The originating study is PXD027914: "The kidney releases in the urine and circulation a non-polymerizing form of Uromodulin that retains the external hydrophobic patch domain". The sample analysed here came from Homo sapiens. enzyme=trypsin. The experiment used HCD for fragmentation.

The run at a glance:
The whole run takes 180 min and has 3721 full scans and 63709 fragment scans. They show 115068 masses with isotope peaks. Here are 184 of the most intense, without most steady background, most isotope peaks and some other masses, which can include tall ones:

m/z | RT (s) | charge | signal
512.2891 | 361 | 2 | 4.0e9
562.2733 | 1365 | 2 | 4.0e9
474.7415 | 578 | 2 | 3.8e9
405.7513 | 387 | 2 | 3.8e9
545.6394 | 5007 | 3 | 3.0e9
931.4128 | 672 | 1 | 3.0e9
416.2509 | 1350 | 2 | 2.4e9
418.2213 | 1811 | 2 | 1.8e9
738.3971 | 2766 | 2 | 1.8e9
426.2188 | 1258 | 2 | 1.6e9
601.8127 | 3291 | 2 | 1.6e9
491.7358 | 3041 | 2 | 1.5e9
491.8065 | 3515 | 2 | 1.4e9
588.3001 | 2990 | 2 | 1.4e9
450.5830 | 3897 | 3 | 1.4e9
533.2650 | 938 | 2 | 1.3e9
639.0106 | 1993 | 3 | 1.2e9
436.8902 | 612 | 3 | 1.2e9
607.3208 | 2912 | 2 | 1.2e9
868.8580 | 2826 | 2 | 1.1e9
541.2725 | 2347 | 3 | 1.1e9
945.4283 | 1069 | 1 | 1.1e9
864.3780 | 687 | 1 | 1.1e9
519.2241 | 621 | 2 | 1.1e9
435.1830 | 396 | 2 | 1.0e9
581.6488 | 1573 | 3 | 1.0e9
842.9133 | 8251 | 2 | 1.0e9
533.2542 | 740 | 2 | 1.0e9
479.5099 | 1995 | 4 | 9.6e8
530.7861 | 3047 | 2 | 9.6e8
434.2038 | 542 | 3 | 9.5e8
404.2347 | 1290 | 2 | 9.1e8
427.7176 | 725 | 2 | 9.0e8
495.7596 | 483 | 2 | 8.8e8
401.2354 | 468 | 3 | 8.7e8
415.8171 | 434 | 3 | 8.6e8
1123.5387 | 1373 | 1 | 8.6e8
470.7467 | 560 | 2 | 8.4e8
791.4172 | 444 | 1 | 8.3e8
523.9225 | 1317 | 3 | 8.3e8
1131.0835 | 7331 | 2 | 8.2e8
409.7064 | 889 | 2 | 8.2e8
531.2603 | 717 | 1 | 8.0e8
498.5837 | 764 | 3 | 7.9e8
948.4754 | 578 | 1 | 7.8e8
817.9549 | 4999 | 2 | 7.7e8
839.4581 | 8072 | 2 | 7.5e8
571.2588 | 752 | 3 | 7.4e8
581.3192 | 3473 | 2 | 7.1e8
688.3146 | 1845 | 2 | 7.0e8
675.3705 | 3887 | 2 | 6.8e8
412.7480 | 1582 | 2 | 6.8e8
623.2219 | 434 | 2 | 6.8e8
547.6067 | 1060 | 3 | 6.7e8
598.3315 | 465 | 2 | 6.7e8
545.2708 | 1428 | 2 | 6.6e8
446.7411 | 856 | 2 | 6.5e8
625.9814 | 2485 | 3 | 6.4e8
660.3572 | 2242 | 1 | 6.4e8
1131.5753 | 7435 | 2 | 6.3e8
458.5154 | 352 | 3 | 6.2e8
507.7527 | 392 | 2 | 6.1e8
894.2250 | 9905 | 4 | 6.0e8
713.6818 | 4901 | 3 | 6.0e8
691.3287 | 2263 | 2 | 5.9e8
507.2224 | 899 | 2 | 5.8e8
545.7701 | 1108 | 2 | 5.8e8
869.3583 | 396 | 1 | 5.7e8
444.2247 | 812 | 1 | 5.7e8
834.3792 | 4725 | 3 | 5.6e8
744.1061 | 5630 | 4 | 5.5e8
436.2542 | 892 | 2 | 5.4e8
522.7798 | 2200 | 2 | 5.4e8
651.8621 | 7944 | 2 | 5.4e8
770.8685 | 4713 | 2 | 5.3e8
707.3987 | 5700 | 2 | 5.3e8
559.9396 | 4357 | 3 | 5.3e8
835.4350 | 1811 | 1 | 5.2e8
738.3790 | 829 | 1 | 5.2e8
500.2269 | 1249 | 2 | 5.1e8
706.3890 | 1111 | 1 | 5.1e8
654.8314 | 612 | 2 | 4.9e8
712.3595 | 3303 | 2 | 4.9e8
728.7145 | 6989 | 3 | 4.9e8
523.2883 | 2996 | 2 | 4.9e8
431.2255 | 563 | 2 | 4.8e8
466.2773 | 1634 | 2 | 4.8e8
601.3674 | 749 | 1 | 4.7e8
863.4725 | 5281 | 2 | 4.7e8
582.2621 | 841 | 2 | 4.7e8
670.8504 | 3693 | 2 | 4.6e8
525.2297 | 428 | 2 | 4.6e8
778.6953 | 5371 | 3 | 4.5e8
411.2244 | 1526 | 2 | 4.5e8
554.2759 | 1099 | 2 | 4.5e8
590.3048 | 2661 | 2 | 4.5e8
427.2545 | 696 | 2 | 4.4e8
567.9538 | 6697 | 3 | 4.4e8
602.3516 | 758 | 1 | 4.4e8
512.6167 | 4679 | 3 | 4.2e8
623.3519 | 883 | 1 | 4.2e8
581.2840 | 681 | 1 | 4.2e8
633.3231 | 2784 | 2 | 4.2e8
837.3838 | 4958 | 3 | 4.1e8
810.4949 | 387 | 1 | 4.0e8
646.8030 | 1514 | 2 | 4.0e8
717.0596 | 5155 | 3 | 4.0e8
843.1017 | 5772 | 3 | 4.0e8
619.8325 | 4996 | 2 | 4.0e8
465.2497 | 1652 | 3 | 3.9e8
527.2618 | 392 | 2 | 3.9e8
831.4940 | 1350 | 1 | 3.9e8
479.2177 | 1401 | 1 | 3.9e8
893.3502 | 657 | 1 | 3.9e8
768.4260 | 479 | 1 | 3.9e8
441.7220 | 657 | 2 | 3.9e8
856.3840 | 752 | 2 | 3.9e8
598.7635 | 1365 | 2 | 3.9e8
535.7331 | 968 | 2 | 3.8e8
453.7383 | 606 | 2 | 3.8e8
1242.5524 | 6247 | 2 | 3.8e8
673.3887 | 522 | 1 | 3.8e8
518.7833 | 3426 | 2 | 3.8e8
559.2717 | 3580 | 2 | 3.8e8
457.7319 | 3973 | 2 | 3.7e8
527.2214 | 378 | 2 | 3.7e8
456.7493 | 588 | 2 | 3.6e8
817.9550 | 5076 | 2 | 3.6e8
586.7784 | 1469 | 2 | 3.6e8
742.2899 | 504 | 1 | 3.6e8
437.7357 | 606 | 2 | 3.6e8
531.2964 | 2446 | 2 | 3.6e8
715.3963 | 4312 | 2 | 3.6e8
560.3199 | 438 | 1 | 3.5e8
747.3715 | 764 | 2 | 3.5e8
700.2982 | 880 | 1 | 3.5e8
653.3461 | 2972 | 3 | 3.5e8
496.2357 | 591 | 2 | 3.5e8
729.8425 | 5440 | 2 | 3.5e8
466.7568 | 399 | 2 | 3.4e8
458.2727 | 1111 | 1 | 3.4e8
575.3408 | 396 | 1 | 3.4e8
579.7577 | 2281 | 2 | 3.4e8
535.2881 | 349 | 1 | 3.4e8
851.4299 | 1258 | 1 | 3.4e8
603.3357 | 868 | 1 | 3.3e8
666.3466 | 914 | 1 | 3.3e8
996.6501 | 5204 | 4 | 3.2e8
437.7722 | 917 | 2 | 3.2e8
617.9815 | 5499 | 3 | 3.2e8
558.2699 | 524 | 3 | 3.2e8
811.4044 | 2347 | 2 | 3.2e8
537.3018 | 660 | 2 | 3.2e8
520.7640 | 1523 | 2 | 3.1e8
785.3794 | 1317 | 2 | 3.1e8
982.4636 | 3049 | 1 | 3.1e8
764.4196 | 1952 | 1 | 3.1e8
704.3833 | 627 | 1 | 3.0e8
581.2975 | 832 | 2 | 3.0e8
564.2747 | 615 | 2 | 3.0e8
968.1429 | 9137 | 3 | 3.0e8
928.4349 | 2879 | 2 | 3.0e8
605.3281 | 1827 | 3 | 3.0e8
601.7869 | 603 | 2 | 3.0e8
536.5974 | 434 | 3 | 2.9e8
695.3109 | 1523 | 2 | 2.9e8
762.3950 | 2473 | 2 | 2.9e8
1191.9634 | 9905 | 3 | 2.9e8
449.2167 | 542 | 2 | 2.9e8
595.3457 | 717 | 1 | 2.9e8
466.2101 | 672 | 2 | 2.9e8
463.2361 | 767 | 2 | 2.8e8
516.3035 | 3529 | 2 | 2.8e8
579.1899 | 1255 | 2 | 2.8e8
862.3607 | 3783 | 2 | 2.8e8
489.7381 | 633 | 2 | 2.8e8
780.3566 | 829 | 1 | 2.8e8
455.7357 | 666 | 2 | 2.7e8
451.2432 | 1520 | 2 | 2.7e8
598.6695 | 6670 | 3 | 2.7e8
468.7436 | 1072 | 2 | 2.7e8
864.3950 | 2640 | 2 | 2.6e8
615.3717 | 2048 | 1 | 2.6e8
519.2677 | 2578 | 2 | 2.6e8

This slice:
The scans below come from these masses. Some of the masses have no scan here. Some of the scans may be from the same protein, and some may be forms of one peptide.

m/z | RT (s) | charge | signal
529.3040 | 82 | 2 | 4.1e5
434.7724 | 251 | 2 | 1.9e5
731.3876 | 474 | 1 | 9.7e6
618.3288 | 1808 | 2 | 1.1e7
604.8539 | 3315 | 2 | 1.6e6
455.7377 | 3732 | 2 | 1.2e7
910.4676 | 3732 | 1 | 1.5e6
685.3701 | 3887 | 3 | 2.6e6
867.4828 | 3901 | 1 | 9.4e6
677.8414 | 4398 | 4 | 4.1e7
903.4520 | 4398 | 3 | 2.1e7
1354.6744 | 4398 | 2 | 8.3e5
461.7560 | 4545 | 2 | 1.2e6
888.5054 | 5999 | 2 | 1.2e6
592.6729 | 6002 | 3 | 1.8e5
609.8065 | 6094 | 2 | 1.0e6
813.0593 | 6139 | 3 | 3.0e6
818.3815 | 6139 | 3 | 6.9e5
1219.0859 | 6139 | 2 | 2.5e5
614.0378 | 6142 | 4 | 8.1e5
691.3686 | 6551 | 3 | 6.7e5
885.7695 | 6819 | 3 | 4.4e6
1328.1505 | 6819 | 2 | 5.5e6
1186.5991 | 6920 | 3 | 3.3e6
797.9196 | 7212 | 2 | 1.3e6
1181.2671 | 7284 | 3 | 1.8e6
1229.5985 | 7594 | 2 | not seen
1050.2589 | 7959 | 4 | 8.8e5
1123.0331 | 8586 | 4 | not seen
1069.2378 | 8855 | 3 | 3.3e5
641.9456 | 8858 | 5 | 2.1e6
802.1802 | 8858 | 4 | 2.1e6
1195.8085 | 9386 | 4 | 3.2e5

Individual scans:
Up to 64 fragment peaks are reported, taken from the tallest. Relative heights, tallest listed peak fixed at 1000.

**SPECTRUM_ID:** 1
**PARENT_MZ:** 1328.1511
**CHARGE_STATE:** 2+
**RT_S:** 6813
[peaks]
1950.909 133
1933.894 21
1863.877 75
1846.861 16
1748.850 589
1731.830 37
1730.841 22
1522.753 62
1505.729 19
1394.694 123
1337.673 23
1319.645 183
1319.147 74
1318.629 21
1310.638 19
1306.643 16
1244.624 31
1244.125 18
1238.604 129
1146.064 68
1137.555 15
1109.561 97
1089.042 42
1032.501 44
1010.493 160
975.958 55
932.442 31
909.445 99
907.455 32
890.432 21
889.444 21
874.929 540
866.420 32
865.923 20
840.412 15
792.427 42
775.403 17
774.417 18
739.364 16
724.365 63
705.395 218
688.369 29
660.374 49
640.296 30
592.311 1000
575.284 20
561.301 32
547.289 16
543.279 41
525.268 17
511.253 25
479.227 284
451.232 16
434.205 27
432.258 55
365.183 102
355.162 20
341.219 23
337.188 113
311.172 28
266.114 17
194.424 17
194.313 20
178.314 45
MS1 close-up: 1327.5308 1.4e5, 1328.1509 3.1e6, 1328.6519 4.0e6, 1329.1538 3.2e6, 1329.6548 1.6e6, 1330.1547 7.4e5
Best candidate: [Gln->pyro-Glu]-QGPVNLLSDPEQGVEVTGQYEREK
Confidence in the match: secure
From: Inter-alpha-trypsin inhibitor heavy chain H4 (ITIH4, Q14624)
Labelled peaks:
b3	266.114
internal-PVN	311.172
a4	337.188
internal-NLL	341.219
internal-PEQ	355.162
b4	365.183
y3	432.258
a5	451.232
b5	479.227
internal-PEQGV	511.253
y4	561.301
b6-NH3	575.284
b6	592.311
internal-PEQGVE	640.296
b7-NH3	688.369
b7	705.395
y5	724.365
b8-H2O	774.417
b8-NH3	775.403
b8	792.427
y15-H2O 2+	865.923
y15-NH3 2+	866.420
y15 2+	874.929
b9-H2O	889.444
b9-NH3	890.432
b9	907.455
y7	909.445
y16 2+	932.442
y17 2+	975.958
y8	1010.493
y18 2+	1032.501
y19 2+	1089.042
y9	1109.561
y20-NH3 2+	1137.555
y20 2+	1146.064
y10	1238.604
y22 2+	1244.125
y22 2+ 13C	1244.624
b13	1318.629
prec-H2O 2+	1319.147
prec-NH3 2+	1319.645
y11	1337.673
y12	1394.694
y13-NH3	1505.729
y13	1522.753
y15-H2O	1730.841
y15-NH3	1731.830
y15	1748.850
y16-NH3	1846.861
y16	1863.877
y17-NH3	1933.894
y17	1950.909

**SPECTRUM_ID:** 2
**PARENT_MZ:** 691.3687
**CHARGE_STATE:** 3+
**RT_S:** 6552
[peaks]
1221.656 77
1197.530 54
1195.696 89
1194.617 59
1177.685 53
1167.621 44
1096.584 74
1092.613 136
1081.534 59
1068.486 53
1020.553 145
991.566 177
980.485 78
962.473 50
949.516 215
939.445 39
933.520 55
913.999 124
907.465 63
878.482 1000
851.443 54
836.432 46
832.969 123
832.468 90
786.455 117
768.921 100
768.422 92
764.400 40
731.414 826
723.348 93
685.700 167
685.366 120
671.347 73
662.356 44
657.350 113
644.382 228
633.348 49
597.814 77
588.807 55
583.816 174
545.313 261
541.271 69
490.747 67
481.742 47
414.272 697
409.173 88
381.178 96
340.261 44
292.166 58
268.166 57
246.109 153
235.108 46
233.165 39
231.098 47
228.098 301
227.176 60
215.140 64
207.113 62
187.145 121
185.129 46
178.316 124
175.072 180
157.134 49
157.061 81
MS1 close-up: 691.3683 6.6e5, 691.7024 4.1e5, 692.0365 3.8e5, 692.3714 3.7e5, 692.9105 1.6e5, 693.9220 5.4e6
Best candidate: SSAYKWKETLFSVMPGLK
Confidence in the match: secure
From: Inter-alpha-trypsin inhibitor heavy chain H4 (ITIH4, Q14624)
Labelled peaks:
b2-H2O	157.061
b2	175.072
internal-TL-CO	187.145
internal-AY-CO	207.113
internal-TL	215.140
b3-H2O	228.098
internal-ET	231.098
internal-AY	235.108
b3	246.109
internal-PGL	268.166
internal-YK	292.166
a4	381.178
b4	409.173
y4	414.272
b8-H2O 2+	481.742
b8 2+	490.747
b9 2+	541.271
y5	545.313
b10-H2O 2+	588.807
b10 2+	597.814
y16 3+	633.348
y6	644.382
y17 3+	662.356
b11 2+	671.347
prec-H2O 3+	685.366
prec-NH3 3+	685.700
b6	723.348
y7	731.414
b13 2+	764.400
y13 2+	768.422
y13 2+ 13C	768.921
y14 2+	832.468
y14 2+ 13C	832.969
b7	851.443
y8	878.482
y15 2+	913.999
y16 2+	949.516
b8-H2O	962.473
b8	980.485
y9	991.566
b9	1081.534
y10	1092.613
b10	1194.617
y11	1221.656

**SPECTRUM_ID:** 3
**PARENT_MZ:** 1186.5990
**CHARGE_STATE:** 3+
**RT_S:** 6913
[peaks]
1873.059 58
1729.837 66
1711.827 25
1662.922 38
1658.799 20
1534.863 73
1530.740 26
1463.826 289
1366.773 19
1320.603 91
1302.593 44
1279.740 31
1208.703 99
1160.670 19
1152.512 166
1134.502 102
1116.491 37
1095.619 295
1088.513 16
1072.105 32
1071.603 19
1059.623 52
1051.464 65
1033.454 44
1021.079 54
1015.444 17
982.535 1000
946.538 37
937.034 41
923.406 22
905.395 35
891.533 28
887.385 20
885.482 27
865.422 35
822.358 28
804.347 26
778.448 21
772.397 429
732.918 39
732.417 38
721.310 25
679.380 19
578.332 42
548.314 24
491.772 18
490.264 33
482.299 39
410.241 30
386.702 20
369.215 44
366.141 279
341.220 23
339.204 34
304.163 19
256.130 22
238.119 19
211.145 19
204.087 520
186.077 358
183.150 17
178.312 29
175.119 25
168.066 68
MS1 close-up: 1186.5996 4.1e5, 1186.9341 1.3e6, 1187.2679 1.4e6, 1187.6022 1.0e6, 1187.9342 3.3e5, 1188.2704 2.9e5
Best candidate: unknown

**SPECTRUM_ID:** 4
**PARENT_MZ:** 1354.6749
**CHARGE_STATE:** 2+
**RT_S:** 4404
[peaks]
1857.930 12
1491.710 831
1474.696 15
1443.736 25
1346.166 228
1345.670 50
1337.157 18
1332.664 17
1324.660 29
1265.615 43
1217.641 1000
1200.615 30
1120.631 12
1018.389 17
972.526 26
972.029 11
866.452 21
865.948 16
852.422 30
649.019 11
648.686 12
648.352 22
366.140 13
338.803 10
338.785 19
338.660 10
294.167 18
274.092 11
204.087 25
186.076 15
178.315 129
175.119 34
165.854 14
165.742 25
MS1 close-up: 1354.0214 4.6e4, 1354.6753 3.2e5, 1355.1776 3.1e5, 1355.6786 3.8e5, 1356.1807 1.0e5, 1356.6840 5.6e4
Best candidate: HRQGPVNLLSDPEQGVEVTGQYER
Confidence in the match: uncertain
From: Inter-alpha-trypsin inhibitor heavy chain H4 (ITIH4, Q14624), if the peptide is right
Labelled peaks:
y1	175.119
b2	294.167
y7	852.422
b11-NH3	1200.615
b11	1217.641
y11	1265.615
prec-H2O 2+	1345.670
prec-NH3 2+	1346.166
b13	1443.736
y13-NH3	1474.696
y13	1491.710

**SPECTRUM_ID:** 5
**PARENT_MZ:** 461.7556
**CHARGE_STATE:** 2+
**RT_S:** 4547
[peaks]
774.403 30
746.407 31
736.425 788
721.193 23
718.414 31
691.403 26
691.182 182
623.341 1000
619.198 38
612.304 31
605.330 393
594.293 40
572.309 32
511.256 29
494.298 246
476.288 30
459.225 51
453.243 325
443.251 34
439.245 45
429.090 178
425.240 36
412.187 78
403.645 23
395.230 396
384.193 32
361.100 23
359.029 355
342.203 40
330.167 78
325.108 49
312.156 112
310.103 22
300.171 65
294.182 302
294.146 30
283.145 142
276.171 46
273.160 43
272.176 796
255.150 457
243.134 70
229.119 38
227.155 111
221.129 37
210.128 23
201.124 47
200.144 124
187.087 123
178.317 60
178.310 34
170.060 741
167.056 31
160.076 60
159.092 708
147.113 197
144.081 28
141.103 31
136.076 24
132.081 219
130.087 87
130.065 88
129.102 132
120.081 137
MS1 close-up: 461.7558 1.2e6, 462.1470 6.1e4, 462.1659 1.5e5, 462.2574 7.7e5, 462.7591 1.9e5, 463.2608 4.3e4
Best candidate: WIEVTFK
Confidence in the match: secure
From: Inter-alpha-trypsin inhibitor heavy chain H4 (ITIH4, Q14624)
Labelled peaks:
Imm-F	120.081
y1-H2O	129.102
y1-NH3	130.087
y1	147.113
Imm-W	159.092
internal-VT	201.124
internal-EV	229.119
internal-IE	243.134
a2	272.176
y2-H2O	276.171
y2	294.182
b2	300.171
internal-EVT-H2O	312.156
internal-EVT	330.167
internal-IEV	342.203
y3	395.230
internal-IEVT	443.251
prec-NH3 2+	453.243
y4-H2O	476.288
y4	494.298
y5-H2O	605.330
y5	623.341
y6-H2O	718.414
y6	736.425

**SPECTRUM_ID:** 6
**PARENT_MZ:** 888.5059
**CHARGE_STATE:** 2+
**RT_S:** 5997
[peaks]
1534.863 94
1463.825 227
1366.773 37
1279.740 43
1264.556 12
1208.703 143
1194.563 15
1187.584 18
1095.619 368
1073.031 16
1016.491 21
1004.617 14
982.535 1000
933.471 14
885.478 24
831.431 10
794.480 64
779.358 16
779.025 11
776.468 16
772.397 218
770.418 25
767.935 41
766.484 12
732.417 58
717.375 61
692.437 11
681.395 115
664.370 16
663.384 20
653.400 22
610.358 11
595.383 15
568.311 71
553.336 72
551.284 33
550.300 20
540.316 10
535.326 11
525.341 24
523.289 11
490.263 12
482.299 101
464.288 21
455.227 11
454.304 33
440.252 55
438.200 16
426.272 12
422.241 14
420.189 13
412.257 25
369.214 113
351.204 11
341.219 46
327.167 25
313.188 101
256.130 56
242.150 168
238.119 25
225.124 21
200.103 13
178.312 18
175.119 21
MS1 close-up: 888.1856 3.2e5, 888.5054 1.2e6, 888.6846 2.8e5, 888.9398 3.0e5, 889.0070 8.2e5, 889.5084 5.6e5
Best candidate: IQAPSAILPLPGQSVER
Confidence in the match: secure
From: Inter-alpha-trypsin inhibitor heavy chain H4 (ITIH4, Q14624)
Labelled peaks:
y1	175.119
internal-QA	200.103
b2-NH3	225.124
internal-APS-H2O	238.119
b2	242.150
internal-APS	256.130
b3	313.188
internal-APSA	327.167
internal-PSAI	369.214
internal-PSAIL	482.299
y4	490.263
a6	540.316
b6-H2O	550.300
b6-NH3	551.284
b6	568.311
a7	653.400
b7-H2O	663.384
b7-NH3	664.370
b7	681.395
y14 2+	732.417
a8	766.484
y15 2+	767.935
y7	772.397
b8-H2O	776.468
b8	794.480
y8	885.478
y9	982.535
b10	1004.617
y10	1095.619
y11	1208.703
y12	1279.740
y13	1366.773
y14	1463.825
y15	1534.863

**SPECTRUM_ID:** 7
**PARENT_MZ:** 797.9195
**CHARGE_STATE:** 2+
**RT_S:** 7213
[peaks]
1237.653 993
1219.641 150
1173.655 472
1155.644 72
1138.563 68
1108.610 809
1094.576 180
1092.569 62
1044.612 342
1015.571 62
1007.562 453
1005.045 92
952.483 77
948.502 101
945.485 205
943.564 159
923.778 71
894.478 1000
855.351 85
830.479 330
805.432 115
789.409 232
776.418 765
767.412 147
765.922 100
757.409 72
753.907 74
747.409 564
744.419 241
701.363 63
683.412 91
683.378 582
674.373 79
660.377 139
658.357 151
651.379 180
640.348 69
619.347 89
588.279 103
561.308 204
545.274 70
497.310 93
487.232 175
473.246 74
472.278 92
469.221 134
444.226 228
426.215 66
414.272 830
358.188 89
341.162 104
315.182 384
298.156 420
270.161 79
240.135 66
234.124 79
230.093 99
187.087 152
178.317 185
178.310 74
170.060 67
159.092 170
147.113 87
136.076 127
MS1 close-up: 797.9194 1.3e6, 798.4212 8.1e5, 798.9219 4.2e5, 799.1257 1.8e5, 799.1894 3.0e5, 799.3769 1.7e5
Best candidate: [Carbamyl]-WKETLFSVM[Oxidation]PGLK
Confidence in the match: probable
From: Inter-alpha-trypsin inhibitor heavy chain H4 (ITIH4, Q14624)
Labelled peaks:
y1	147.113
Imm-W	159.092
b1	230.093
b2-NH3	341.162
b2	358.188
y4	414.272
b3-H2O	469.221
internal-KETL	472.278
b3	487.232
y5-CH4SO	497.310
y5	561.308
b4	588.279
y12-CH4SO 2+	651.379
y6	660.377
y12-H2O 2+	674.373
y12 2+	683.378
y7-CH4SO	683.412
b5	701.363
y7	747.409
prec-CH4SO 2+	765.922
prec-NH3 2+	789.409
y8-CH4SO	830.479
y8	894.478
y9-CH4SO	943.564
y9	1007.562
y10-CH4SO	1044.612
y10	1108.610
y11-CH4SO	1173.655
y11-H2O	1219.641
y11	1237.653

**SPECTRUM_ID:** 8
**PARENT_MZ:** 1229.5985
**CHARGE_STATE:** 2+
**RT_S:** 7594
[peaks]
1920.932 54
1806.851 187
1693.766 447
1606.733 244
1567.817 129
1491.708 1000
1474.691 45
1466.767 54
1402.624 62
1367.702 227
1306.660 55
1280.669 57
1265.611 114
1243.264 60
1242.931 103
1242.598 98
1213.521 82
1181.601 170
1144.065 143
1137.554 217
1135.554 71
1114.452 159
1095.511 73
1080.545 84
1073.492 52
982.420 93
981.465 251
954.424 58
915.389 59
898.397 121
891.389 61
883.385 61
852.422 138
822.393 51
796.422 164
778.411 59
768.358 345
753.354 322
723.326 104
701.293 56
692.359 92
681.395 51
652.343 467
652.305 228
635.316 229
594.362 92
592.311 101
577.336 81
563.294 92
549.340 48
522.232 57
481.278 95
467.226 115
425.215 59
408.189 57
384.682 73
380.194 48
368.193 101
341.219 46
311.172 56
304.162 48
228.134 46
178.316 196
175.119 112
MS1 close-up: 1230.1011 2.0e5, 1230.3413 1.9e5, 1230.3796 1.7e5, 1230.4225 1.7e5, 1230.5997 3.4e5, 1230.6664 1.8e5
Best candidate: [Carbamyl]-QGPVNLLSDPEQGVEVTGQYER
Confidence in the match: probable
From: Inter-alpha-trypsin inhibitor heavy chain H4 (ITIH4, Q14624)
Labelled peaks:
y1	175.119
internal-NL	228.134
y2	304.162
internal-PVN	311.172
internal-NLL	341.219
internal-GPVN	368.193
b4-NH3	408.189
b4	425.215
y3	467.226
b5-NH3	522.232
b6-NH3	635.316
y5	652.305
b6	652.343
y6	753.354
y7	852.422
y8	981.465
y21-NH3 2+	1135.554
y10	1137.554
y21 2+	1144.065
y11	1265.611
y13-NH3	1474.691
y13	1491.708
y14	1606.733
y15	1693.766
y16	1806.851

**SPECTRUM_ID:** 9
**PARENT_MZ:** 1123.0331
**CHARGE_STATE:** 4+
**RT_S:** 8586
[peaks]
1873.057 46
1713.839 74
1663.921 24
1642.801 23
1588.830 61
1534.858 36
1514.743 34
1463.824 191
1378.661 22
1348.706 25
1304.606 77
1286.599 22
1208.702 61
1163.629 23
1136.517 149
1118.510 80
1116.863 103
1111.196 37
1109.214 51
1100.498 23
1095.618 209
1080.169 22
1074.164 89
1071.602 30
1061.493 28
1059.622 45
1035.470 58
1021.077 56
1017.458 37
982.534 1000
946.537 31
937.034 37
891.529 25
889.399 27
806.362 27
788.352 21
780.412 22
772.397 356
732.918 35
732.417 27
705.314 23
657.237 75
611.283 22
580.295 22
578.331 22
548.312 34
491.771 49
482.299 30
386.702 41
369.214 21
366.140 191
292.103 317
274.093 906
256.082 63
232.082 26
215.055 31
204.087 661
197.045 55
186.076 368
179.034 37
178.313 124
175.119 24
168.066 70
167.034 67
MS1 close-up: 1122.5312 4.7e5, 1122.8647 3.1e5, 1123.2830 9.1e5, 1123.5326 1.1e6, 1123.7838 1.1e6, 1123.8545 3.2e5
Best candidate: IEETTMTTQTPAPIQAPSAILPLPGQSVER with O-linked sugar of composition HexNAc2Hex2NeuAc2 (+1312.455 Da); the site is not settled
Confidence in the match: probable
From: Inter-alpha-trypsin inhibitor heavy chain H4 (ITIH4, Q14624)
Labelled peaks:
oxonium HexNAc-2H2O	168.066
y1	175.119
oxonium HexNAc-H2O	186.076
oxonium HexNAc	204.087
oxonium NeuAc-H2O	274.093
oxonium NeuAc	292.103
oxonium HexHexNAc	366.140
internal-PSAI	369.214
y7 2+	386.702
internal-PSAIL	482.299
y9 2+	491.771
y10 2+	548.312
internal-PAPIQA	578.331
oxonium HexHexNAcNeuAc	657.237
b6	705.314
y14 2+	732.417
y14 2+ 13C	732.918
y7	772.397
b7-H2O	788.352
b7	806.362
b8-H2O	889.399
y18 2+	937.034
y9	982.534
b9-H2O	1017.458
y20 2+	1021.077
b9	1035.470
y21 2+	1071.602
y10	1095.618
b10-H2O	1118.510
b10	1136.517
y11	1208.702
b12-H2O	1286.599
b12	1304.606
y14	1463.824
b14	1514.743
y15	1534.858
Y0 2+	1588.830
b15	1642.801
b16	1713.839
y18	1873.057

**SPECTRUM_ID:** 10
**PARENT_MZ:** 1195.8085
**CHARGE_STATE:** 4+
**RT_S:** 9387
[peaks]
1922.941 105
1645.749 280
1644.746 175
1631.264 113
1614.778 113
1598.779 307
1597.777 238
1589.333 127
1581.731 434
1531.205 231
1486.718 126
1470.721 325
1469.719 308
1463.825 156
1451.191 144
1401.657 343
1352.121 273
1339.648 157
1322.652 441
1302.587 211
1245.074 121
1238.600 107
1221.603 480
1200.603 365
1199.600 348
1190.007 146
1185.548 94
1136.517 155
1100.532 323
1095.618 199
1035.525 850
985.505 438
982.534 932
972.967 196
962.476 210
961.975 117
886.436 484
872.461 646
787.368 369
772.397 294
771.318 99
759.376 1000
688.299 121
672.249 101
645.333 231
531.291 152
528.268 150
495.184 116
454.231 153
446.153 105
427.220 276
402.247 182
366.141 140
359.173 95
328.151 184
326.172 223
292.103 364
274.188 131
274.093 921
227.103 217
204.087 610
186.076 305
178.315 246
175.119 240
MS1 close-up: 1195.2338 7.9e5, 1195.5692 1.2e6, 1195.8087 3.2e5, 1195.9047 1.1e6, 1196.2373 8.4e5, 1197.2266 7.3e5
Best candidate: unidentified

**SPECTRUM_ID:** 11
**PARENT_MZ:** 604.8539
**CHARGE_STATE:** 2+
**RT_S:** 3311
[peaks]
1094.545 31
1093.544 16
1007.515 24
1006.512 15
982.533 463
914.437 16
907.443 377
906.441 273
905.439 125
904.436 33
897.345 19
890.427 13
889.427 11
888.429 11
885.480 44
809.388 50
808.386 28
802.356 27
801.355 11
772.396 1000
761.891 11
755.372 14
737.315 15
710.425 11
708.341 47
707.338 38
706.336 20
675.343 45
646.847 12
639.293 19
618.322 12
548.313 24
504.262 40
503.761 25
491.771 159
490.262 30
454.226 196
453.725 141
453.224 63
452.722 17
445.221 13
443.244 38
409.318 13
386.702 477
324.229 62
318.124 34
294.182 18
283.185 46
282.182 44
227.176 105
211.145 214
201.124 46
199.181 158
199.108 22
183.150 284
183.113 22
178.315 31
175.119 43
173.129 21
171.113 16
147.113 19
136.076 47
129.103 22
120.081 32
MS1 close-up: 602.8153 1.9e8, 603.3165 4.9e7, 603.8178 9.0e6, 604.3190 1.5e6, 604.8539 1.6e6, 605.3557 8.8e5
Compared with scan 6, the neutral mass is about 567.30 Da lighter. The peaks in common include that scan's y1, y4, y7, y8 and y9. Moved by the same mass: scan 6's b8 to 227.176 (b2 here).
Best candidate: ILPLPGQSVER
Confidence in the match: secure
From: Inter-alpha-trypsin inhibitor heavy chain H4 (ITIH4, Q14624)
Labelled peaks:
y1	175.119
internal-LP-CO	183.150
a2	199.181
internal-LP	211.145
b2	227.176
b3	324.229
y7 2+	386.702
y8 2+	443.244
y4	490.262
y9 2+	491.771
y10 2+	548.313
y5	618.322
y6	675.343
y7-NH3	755.372
y7	772.396
y8	885.480
y9	982.533

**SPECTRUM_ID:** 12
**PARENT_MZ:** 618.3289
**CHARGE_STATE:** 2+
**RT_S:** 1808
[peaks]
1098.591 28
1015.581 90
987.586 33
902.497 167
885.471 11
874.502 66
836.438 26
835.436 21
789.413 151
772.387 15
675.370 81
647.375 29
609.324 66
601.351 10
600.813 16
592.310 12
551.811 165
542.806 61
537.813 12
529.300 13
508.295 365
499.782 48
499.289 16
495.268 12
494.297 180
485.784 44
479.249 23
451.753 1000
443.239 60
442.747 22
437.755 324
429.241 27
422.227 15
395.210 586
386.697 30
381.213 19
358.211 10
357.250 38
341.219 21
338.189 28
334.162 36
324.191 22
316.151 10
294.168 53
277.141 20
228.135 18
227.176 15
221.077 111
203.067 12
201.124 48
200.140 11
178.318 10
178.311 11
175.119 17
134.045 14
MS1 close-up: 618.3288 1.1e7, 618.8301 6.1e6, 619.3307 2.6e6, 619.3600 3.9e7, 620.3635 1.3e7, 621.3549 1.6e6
Best candidate: HRQGPVNLLSD
Confidence in the match: secure
From: Inter-alpha-trypsin inhibitor heavy chain H4 (ITIH4, Q14624)
Labelled peaks:
y1	134.045
internal-NL-CO	200.140
internal-LS	201.124
y2-H2O	203.067
y2	221.077
internal-LL	227.176
internal-NL	228.135
b2-NH3	277.141
b2	294.168
y3-H2O	316.151
y3	334.162
b6 2+	338.189
internal-NLL	341.219
b7-NH3 2+	386.697
b7 2+	395.210
b3	422.227
b8-H2O 2+	442.747
b8-NH3 2+	443.239
b8 2+	451.753
b4	479.249
b9-H2O 2+	499.289
b9-NH3 2+	499.782
b9 2+	508.295
b10-H2O 2+	542.806
b10 2+	551.811
prec-H2O 2+	609.324
a6	647.375
b6	675.370
b7-NH3	772.387
b7	789.413
a8	874.502
b8-NH3	885.471
b8	902.497
a9	987.586
b9	1015.581
y10	1098.591

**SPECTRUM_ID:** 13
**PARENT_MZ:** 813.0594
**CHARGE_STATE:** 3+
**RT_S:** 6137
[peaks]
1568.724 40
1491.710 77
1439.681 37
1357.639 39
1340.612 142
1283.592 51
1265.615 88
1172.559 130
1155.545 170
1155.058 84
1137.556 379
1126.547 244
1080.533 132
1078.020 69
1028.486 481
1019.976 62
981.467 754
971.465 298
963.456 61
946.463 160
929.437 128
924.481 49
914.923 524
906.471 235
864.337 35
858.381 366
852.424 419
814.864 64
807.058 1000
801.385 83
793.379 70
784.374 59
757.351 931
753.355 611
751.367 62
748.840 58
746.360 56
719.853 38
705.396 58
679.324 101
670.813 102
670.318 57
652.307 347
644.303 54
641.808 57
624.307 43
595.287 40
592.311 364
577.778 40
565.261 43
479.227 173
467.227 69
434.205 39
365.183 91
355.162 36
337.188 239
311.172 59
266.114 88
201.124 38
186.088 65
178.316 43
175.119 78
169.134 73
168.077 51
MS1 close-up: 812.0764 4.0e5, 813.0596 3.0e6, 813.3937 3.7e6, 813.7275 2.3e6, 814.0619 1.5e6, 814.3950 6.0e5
Relative to scan 8, the neutral mass is about 21.03 Da lighter. Shared peaks include scan 8's y3, y5, y6, y7, y8, y10, y11 and y13.
Best candidate: QGPVNLLSDPEQGVEVTGQYER and a sodium ion in place of a proton (+21.982 Da), position not fixed by the fragments
Confidence in the match: probable
From: Inter-alpha-trypsin inhibitor heavy chain H4 (ITIH4, Q14624)
Labelled peaks:
b2-H2O	168.077
y1	175.119
b2	186.088
internal-LS	201.124
b3-NH3	266.114
internal-PVN	311.172
internal-PEQ	355.162
b4-NH3	365.183
y3	467.227
b5-NH3	479.227
b6-NH3	592.311
y4	595.287
y11-H2O 2+	624.307
y5	652.307
b7-NH3	705.396
y13 2+	746.360
y20 3+	751.367
y6	753.355
prec-H2O 3+	807.058
y14 2+	814.864
y7	852.424
y15 2+	858.381
y16 2+	914.923
b9-NH3	929.437
b9	946.463
y8-H2O	963.456
y17 2+	971.465
y8	981.467
y18-NH3 2+	1019.976
y18 2+	1028.486
y19 2+	1078.020
y9	1080.533
y20 2+	1126.547
y10	1137.556
y21 2+	1155.058
b11	1172.559
y11	1265.615
b12-NH3	1283.592
b13-NH3	1340.612
b13	1357.639
b14-NH3	1439.681
y13	1491.710
b15-NH3	1568.724

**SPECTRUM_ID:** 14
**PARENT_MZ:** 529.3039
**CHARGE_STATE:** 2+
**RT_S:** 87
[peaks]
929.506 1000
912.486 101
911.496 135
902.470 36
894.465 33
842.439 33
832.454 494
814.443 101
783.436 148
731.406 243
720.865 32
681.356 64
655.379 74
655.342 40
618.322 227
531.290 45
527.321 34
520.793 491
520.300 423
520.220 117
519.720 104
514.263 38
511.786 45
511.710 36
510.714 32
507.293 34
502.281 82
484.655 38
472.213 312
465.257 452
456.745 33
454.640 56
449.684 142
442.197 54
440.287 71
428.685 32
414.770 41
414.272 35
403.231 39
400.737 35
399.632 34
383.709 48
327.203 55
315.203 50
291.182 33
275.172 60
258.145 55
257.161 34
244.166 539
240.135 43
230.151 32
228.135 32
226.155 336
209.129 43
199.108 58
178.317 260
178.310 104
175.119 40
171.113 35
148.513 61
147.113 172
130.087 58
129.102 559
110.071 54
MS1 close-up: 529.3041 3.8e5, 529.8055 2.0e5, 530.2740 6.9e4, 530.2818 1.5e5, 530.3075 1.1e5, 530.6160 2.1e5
Best candidate: KPTLSQQQK
Confidence in the match: secure
From: Inter-alpha-trypsin inhibitor heavy chain H4 (ITIH4, Q14624)
Labelled peaks:
y1-H2O	129.102
y1-NH3	130.087
y1	147.113
internal-PT-CO	171.113
internal-PT	199.108
b2-NH3	209.129
b2	226.155
y2-H2O	257.161
y2-NH3	258.145
y2	275.172
b3	327.203
b7-NH3 2+	383.709
y3	403.231
b4	440.287
y8-NH3 2+	456.745
y8 2+	465.257
internal-SQQQ	472.213
y4-NH3	514.263
prec-H2O 2+	520.300
prec-NH3 2+	520.793
b5	527.321
y4	531.290
y5	618.322
internal-PTLSQQ	655.342
b6	655.379
y6	731.406
b7	783.436
y7-H2O	814.443
y7	832.454
b8-NH3	894.465
b8	911.496
y8-NH3	912.486
y8	929.506

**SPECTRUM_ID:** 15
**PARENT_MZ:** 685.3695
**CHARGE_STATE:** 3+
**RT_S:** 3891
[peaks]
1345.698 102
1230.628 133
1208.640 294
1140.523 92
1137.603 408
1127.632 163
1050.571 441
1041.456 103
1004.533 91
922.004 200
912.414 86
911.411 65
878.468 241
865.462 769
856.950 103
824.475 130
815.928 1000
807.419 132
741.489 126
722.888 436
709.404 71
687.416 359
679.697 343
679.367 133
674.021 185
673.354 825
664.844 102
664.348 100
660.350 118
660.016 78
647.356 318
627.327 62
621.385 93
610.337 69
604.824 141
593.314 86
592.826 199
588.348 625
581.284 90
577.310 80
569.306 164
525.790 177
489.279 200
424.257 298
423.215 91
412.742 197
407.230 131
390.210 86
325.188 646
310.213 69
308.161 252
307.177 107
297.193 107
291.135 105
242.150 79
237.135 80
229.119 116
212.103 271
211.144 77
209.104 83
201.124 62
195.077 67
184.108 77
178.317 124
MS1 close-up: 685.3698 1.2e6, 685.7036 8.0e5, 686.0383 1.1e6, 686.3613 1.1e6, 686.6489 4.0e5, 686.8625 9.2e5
Best candidate: NPLVWVHASPEHVVVTRN
Confidence in the match: secure
From: Inter-alpha-trypsin inhibitor heavy chain H4 (ITIH4, Q14624)
Labelled peaks:
a2	184.108
b2-NH3	195.077
internal-VT	201.124
internal-HA	209.104
internal-PL	211.144
b2	212.103
internal-VH	237.135
a3	297.193
b3-H2O	307.177
b3-NH3	308.161
internal-PLV	310.213
b3	325.188
y3	390.210
b4-NH3	407.230
y7 2+	412.742
internal-WVH	423.215
b4	424.257
y4	489.279
y9 2+	525.790
y10 2+	569.306
y15 3+	577.310
y5	588.348
b5-NH3	593.314
y11 2+	604.824
b5	610.337
y17 3+	647.356
y12-H2O 2+	664.348
y12-NH3 2+	664.844
y12 2+	673.354
prec-H2O 3+	679.367
prec-NH3 3+	679.697
y6	687.416
b6	709.404
y13 2+	722.888
y14-NH3 2+	807.419
y14 2+	815.928
y7	824.475
y15-NH3 2+	856.950
y15 2+	865.462
y16 2+	922.004
b9	1004.533
y9	1050.571
y10	1137.603
y11	1208.640
b11	1230.628
y12	1345.698

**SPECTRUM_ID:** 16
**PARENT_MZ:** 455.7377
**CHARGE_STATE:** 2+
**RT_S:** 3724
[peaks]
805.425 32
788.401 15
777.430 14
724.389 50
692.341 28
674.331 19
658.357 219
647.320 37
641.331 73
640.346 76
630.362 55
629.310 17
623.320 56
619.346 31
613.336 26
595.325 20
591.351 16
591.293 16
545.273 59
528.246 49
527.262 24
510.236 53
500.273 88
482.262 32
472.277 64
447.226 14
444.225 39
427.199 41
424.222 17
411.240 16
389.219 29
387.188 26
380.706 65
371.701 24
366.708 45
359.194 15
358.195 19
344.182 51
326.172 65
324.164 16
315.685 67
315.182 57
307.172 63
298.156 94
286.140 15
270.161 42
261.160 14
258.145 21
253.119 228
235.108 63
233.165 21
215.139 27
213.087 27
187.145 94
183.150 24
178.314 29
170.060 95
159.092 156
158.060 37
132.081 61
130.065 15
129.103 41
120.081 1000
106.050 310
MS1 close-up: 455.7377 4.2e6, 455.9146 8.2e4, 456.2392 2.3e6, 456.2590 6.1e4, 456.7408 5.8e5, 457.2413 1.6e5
Best candidate: WKETLFS
Confidence in the match: secure
From: Inter-alpha-trypsin inhibitor heavy chain H4 (ITIH4, Q14624)
Labelled peaks:
y1	106.050
Imm-F	120.081
Imm-W	159.092
internal-TL-CO	187.145
internal-TL	215.139
internal-LF-CO	233.165
y2-H2O	235.108
y2	253.119
internal-KE	258.145
internal-LF	261.160
b2-NH3	298.156
b2	315.182
internal-ETL-H2O	326.172
internal-ETL	344.182
internal-KET	359.194
b3-NH3	427.199
b3	444.225
prec-NH3 2+	447.226
internal-KETL	472.277
b4-H2O	527.262
b4-NH3	528.246
b4	545.273
a5	630.362
b5-H2O	640.346
b5-NH3	641.331
b5	658.357
y6	724.389
a6	777.430
b6-NH3	788.401
b6	805.425

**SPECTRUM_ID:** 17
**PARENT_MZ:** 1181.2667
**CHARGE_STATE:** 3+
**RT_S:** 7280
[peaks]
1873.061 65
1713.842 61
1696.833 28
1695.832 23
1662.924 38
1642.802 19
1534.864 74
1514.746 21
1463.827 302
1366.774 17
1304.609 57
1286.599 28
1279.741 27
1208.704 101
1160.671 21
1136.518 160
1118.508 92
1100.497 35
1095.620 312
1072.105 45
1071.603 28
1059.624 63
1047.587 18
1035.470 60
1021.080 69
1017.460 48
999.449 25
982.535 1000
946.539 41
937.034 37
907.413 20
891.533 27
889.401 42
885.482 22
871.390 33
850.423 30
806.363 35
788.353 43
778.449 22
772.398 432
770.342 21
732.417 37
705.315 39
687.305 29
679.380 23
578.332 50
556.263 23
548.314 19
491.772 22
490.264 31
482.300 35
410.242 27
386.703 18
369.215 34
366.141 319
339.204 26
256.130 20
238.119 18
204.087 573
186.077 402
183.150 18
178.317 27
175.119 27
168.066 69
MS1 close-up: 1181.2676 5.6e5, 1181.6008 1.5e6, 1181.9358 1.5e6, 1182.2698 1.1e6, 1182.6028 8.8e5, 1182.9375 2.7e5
Best candidate: no reliable match

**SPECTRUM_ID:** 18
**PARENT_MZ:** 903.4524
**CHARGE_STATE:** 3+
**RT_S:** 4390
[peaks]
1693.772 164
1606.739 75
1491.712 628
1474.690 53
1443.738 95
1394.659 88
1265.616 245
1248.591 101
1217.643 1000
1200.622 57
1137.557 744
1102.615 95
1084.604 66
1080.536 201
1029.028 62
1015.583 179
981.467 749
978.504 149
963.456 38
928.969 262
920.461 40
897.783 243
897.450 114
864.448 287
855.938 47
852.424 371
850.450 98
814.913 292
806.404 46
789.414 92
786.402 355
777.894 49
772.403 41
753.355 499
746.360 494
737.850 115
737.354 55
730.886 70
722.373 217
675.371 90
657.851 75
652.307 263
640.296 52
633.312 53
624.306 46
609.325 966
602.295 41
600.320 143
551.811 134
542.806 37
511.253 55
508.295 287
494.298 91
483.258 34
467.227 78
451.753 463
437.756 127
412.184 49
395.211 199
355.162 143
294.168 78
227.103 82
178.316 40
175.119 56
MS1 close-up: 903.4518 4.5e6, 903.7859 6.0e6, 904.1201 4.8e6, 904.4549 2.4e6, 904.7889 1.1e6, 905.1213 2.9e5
Against scan 12, this peptide measures about 1472.69 Da heavier. The peaks in common include scan 12's b2, b6, b7, b7 2+, b8 2+, b9, b9 2+ and b10 2+. Moved by the same mass: scan 12's y1 to 1606.739 (y14 here), y2 to 1693.772 (y15 here).
Best candidate: HRQGPVNLLSDPEQGVEVTGQYER
Confidence in the match: secure
From: Inter-alpha-trypsin inhibitor heavy chain H4 (ITIH4, Q14624)
Labelled peaks:
y1	175.119
internal-PE	227.103
b2	294.168
internal-PEQ	355.162
b7 2+	395.211
internal-PEQG	412.184
b8 2+	451.753
y3	467.227
b9 2+	508.295
internal-PEQGV	511.253
b10-H2O 2+	542.806
b10 2+	551.811
b11-H2O 2+	600.320
b11 2+	609.325
y11-H2O 2+	624.306
y11 2+	633.312
internal-PEQGVE	640.296
y5	652.307
b12 2+	657.851
b6	675.371
b13 2+	722.373
y13-H2O 2+	737.354
y13-NH3 2+	737.850
y13 2+	746.360
y6	753.355
b14-NH3 2+	777.894
b14 2+	786.402
b7	789.414
b15-NH3 2+	806.404
b15 2+	814.913
y7	852.424
b16-NH3 2+	855.938
b16 2+	864.448
prec-H2O 3+	897.450
prec-NH3 3+	897.783
b17-NH3 2+	920.461
b17 2+	928.969
y8-H2O	963.456
b18 2+	978.504
y8	981.467
b9	1015.583
b19 2+	1029.028
y9	1080.536
b10-H2O	1084.604
b10	1102.615
y10	1137.557
b11-NH3	1200.622
b11	1217.643
y11-NH3	1248.591
y11	1265.616
y12	1394.659
b13	1443.738
y13-NH3	1474.690
y13	1491.712
y14	1606.739
y15	1693.772

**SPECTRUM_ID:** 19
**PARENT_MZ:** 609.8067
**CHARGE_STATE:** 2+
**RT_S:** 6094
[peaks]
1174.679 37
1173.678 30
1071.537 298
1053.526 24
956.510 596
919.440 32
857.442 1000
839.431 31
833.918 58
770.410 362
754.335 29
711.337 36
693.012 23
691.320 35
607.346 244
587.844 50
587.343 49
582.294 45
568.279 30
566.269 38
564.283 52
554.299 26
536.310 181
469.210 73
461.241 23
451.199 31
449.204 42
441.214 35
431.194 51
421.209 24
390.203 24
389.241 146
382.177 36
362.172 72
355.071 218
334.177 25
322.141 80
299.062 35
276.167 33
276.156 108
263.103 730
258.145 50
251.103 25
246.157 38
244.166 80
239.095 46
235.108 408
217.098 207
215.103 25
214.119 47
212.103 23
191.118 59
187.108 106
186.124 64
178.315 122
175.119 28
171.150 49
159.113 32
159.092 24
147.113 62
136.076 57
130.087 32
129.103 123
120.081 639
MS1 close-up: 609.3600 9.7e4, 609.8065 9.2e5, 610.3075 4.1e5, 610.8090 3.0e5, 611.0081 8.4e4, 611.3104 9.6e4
Best candidate: FDVSYAFLEK
Confidence in the match: secure
From: Inter-alpha-trypsin inhibitor heavy chain H4 (ITIH4, Q14624)
Labelled peaks:
Imm-F	120.081
y1-H2O	129.103
y1-NH3	130.087
Imm-Y	136.076
y1	147.113
internal-VS-CO	159.113
internal-VS	187.108
internal-DV	215.103
a2	235.108
internal-SY	251.103
y2-H2O	258.145
b2	263.103
y2	276.156
internal-SYA	322.141
a3	334.177
b3	362.172
internal-YAF	382.177
y3	389.241
internal-FLE	390.203
a4	421.209
b4-H2O	431.194
b4	449.204
internal-AFLE	461.241
internal-SYAF	469.210
y4	536.310
y5	607.346
y6	770.410
y7-H2O	839.431
y7	857.442
y8	956.510
y9-H2O	1053.526
y9	1071.537

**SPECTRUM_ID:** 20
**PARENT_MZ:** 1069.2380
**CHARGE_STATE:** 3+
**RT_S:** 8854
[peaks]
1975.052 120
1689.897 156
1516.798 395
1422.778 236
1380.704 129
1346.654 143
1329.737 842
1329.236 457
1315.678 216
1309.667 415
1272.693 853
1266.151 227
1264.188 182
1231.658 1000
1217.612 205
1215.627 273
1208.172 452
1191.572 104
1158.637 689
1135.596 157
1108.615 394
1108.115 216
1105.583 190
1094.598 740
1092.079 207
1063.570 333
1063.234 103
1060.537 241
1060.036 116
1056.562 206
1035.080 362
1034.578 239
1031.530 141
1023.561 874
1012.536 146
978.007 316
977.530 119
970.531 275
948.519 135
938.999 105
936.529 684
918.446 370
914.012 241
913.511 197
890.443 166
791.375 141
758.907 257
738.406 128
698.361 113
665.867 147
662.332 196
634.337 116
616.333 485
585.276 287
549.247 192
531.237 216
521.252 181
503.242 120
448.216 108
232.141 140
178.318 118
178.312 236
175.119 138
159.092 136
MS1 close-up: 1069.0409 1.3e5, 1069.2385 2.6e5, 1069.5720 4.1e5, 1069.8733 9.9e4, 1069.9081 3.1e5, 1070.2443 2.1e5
Best candidate: AGFSWIEVTFKNPLVWVHASPEHVVVTR
Confidence in the match: secure
From: Inter-alpha-trypsin inhibitor heavy chain H4 (ITIH4, Q14624)
Labelled peaks:
Imm-W	159.092
y1	175.119
a5	521.252
b5-H2O	531.237
b5	549.247
y11 2+	616.333
a6	634.337
b6	662.332
y12 2+	665.867
y13 2+	758.907
b7	791.375
b8	890.443
y16 2+	913.511
y16 2+ 13C	914.012
y8	936.529
y17 2+	970.531
y25 3+	977.530
y9	1023.561
y18 2+	1034.578
y18 2+ 13C	1035.080
b18 2+	1056.562
prec-H2O 3+	1063.234
prec-NH3 3+	1063.570
b19 2+	1092.079
y10	1094.598
y19 2+	1108.115
y19 2+ 13C	1108.615
b20 2+	1135.596
y20 2+	1158.637
y21 2+	1208.172
y11	1231.658
y22-NH3 2+	1264.188
y22 2+	1272.693
y23 2+	1329.236
y23 2+ 13C	1329.737
b12	1380.704
y13	1516.798
b15	1689.897
b17	1975.052

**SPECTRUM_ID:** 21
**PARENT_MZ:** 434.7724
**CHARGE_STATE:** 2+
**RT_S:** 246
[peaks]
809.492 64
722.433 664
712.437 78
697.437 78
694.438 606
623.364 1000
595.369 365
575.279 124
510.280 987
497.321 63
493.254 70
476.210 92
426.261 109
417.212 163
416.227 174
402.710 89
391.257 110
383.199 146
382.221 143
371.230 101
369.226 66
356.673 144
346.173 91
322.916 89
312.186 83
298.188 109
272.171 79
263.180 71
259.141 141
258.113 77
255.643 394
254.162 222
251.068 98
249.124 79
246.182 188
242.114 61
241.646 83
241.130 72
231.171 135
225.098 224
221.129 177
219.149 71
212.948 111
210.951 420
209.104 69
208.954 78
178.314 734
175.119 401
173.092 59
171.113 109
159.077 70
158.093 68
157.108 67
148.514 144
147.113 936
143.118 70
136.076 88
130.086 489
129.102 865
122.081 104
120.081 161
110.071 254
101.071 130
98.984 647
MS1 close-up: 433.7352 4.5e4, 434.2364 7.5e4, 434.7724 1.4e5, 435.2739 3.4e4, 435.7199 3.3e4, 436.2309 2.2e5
Best candidate: RPQQLVK
Confidence in the match: secure
From: Inter-alpha-trypsin inhibitor heavy chain H4 (ITIH4, Q14624)
Labelled peaks:
Imm-Q	101.071
y1-H2O	129.102
y1-NH3	130.086
y1	147.113
y2	246.182
b2	254.162
b4 2+	255.643
b5 2+	312.186
b3	382.221
prec-NH3 2+	426.261
b4-NH3	493.254
b4	510.280
a5	595.369
b5	623.364
a6	694.438
y6	712.437
b6	722.433

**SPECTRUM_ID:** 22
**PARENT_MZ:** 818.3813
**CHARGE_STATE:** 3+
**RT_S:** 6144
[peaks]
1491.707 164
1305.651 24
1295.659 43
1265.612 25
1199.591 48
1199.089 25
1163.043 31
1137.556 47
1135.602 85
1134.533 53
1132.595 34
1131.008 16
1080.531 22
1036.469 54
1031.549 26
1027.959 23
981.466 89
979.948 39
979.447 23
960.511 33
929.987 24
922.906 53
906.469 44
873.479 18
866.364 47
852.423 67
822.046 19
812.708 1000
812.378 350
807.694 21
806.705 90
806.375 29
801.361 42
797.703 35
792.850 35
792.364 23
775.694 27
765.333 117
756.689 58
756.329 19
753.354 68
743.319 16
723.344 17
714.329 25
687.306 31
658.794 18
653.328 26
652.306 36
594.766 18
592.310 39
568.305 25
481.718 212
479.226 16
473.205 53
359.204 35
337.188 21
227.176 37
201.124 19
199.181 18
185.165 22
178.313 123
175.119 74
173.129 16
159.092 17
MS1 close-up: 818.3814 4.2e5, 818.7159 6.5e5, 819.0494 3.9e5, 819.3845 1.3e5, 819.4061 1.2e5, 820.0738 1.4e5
Against scan 8, the neutral mass is about 5.06 Da lighter. Recurring here: that scan's y1, y5, y6, y7, y8, y10, y11 and y13.
Best candidate: QGPVNLLSDPEQGVEVTGQYER + a calcium ion in place of two protons (+37.947 Da) (site open)
Confidence in the match: probable
From: Inter-alpha-trypsin inhibitor heavy chain H4 (ITIH4, Q14624)
Labelled peaks:
internal-LS-CO	173.129
y1	175.119
internal-LL-CO	199.181
internal-LS	201.124
internal-LL	227.176
b5-NH3	479.226
b6-NH3	592.310
y5	652.306
y6	753.354
y20 3+	756.689
y21 3+	775.694
prec-H2O 3+	812.378
prec-NH3 3+	812.708
y7	852.423
y15 2+	866.364
y16 2+	922.906
y17 2+	979.447
y17 2+ 13C	979.948
y8	981.466
y18-NH3 2+	1027.959
y18 2+	1036.469
y9	1080.531
y20 2+	1134.533
y10	1137.556
y21 2+	1163.043
y11	1265.612
y13	1491.707

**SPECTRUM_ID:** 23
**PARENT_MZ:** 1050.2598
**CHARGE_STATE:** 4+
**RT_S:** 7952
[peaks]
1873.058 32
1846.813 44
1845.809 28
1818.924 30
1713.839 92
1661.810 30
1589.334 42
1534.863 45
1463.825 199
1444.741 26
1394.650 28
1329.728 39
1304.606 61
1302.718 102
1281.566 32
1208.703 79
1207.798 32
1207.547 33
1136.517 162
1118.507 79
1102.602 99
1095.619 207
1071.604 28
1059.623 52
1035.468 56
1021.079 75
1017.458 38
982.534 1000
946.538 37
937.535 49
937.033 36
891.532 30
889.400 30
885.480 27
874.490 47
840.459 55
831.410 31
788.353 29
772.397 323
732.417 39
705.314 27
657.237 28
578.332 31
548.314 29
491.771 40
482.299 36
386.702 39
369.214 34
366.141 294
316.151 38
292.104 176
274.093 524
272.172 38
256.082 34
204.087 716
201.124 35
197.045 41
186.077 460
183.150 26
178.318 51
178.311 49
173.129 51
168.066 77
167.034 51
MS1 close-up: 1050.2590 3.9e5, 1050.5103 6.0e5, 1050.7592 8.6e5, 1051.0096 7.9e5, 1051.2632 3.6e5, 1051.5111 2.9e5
Best candidate: unassigned

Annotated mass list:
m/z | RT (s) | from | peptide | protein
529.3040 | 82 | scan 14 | KPTLSQQQK | ITIH4
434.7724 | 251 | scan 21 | RPQQLVK | ITIH4
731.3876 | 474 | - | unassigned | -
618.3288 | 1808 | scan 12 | HRQGPVNLLSD | ITIH4
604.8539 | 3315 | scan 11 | ILPLPGQSVER | ITIH4
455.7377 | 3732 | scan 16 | WKETLFS | ITIH4
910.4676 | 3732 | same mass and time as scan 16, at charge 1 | WKETLFS | ITIH4
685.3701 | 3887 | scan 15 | NPLVWVHASPEHVVVTRN | ITIH4
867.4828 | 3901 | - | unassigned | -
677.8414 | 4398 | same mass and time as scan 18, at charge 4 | HRQGPVNLLSDPEQGVEVTGQYER | ITIH4
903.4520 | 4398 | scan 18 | HRQGPVNLLSDPEQGVEVTGQYER | ITIH4
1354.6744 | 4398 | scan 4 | HRQGPVNLLSDPEQGVEVTGQYER (uncertain) | ITIH4, if the peptide is right
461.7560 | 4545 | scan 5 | WIEVTFK | ITIH4
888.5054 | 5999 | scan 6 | IQAPSAILPLPGQSVER | ITIH4
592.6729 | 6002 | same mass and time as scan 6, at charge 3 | IQAPSAILPLPGQSVER | ITIH4
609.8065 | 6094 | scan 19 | FDVSYAFLEK | ITIH4
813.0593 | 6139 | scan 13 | QGPVNLLSDPEQGVEVTGQYER with a sodium ion in place of a proton (+21.982 Da); the site is not settled | ITIH4
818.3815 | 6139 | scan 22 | QGPVNLLSDPEQGVEVTGQYER plus a calcium ion in place of two protons (+37.947 Da), site not determined | ITIH4
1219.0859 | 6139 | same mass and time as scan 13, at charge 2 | QGPVNLLSDPEQGVEVTGQYER plus a sodium ion in place of a proton (+21.982 Da), site not determined | ITIH4
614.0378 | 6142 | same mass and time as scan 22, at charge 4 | QGPVNLLSDPEQGVEVTGQYER, carrying a calcium ion in place of two protons (+37.947 Da) at an undetermined site | ITIH4
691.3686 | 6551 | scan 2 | SSAYKWKETLFSVMPGLK | ITIH4
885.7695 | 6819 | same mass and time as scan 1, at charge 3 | [Gln->pyro-Glu]-QGPVNLLSDPEQGVEVTGQYEREK | ITIH4
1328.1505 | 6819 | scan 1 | [Gln->pyro-Glu]-QGPVNLLSDPEQGVEVTGQYEREK | ITIH4
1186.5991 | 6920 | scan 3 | unassigned | -
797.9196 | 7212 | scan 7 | [Carbamyl]-WKETLFSVM[Oxidation]PGLK | ITIH4
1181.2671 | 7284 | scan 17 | unassigned | -
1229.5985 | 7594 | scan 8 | [Carbamyl]-QGPVNLLSDPEQGVEVTGQYER | ITIH4
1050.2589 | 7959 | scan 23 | unassigned | -
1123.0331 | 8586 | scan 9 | IEETTMTTQTPAPIQAPSAILPLPGQSVER and O-linked sugar of composition HexNAc2Hex2NeuAc2 (+1312.455 Da), position not fixed by the fragments | ITIH4
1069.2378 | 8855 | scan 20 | AGFSWIEVTFKNPLVWVHASPEHVVVTR | ITIH4
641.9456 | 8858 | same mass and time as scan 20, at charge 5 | AGFSWIEVTFKNPLVWVHASPEHVVVTR | ITIH4
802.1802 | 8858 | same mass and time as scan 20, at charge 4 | AGFSWIEVTFKNPLVWVHASPEHVVVTR | ITIH4
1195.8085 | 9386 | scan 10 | unassigned | -

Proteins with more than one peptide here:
- Scans 1, 2, 5, 6, 7, 8, 9, 11, 12, 13, 14, 15, 16, 18, 19, 20, 21 and 22: 16 peptides of Inter-alpha-trypsin inhibitor heavy chain H4 (ITIH4, Q14624). These scans cover residues 164-170, 216-224, 419-428, 716-745, 752-806 and 809-826 of its 930 residues. Scan 4 may belong here too.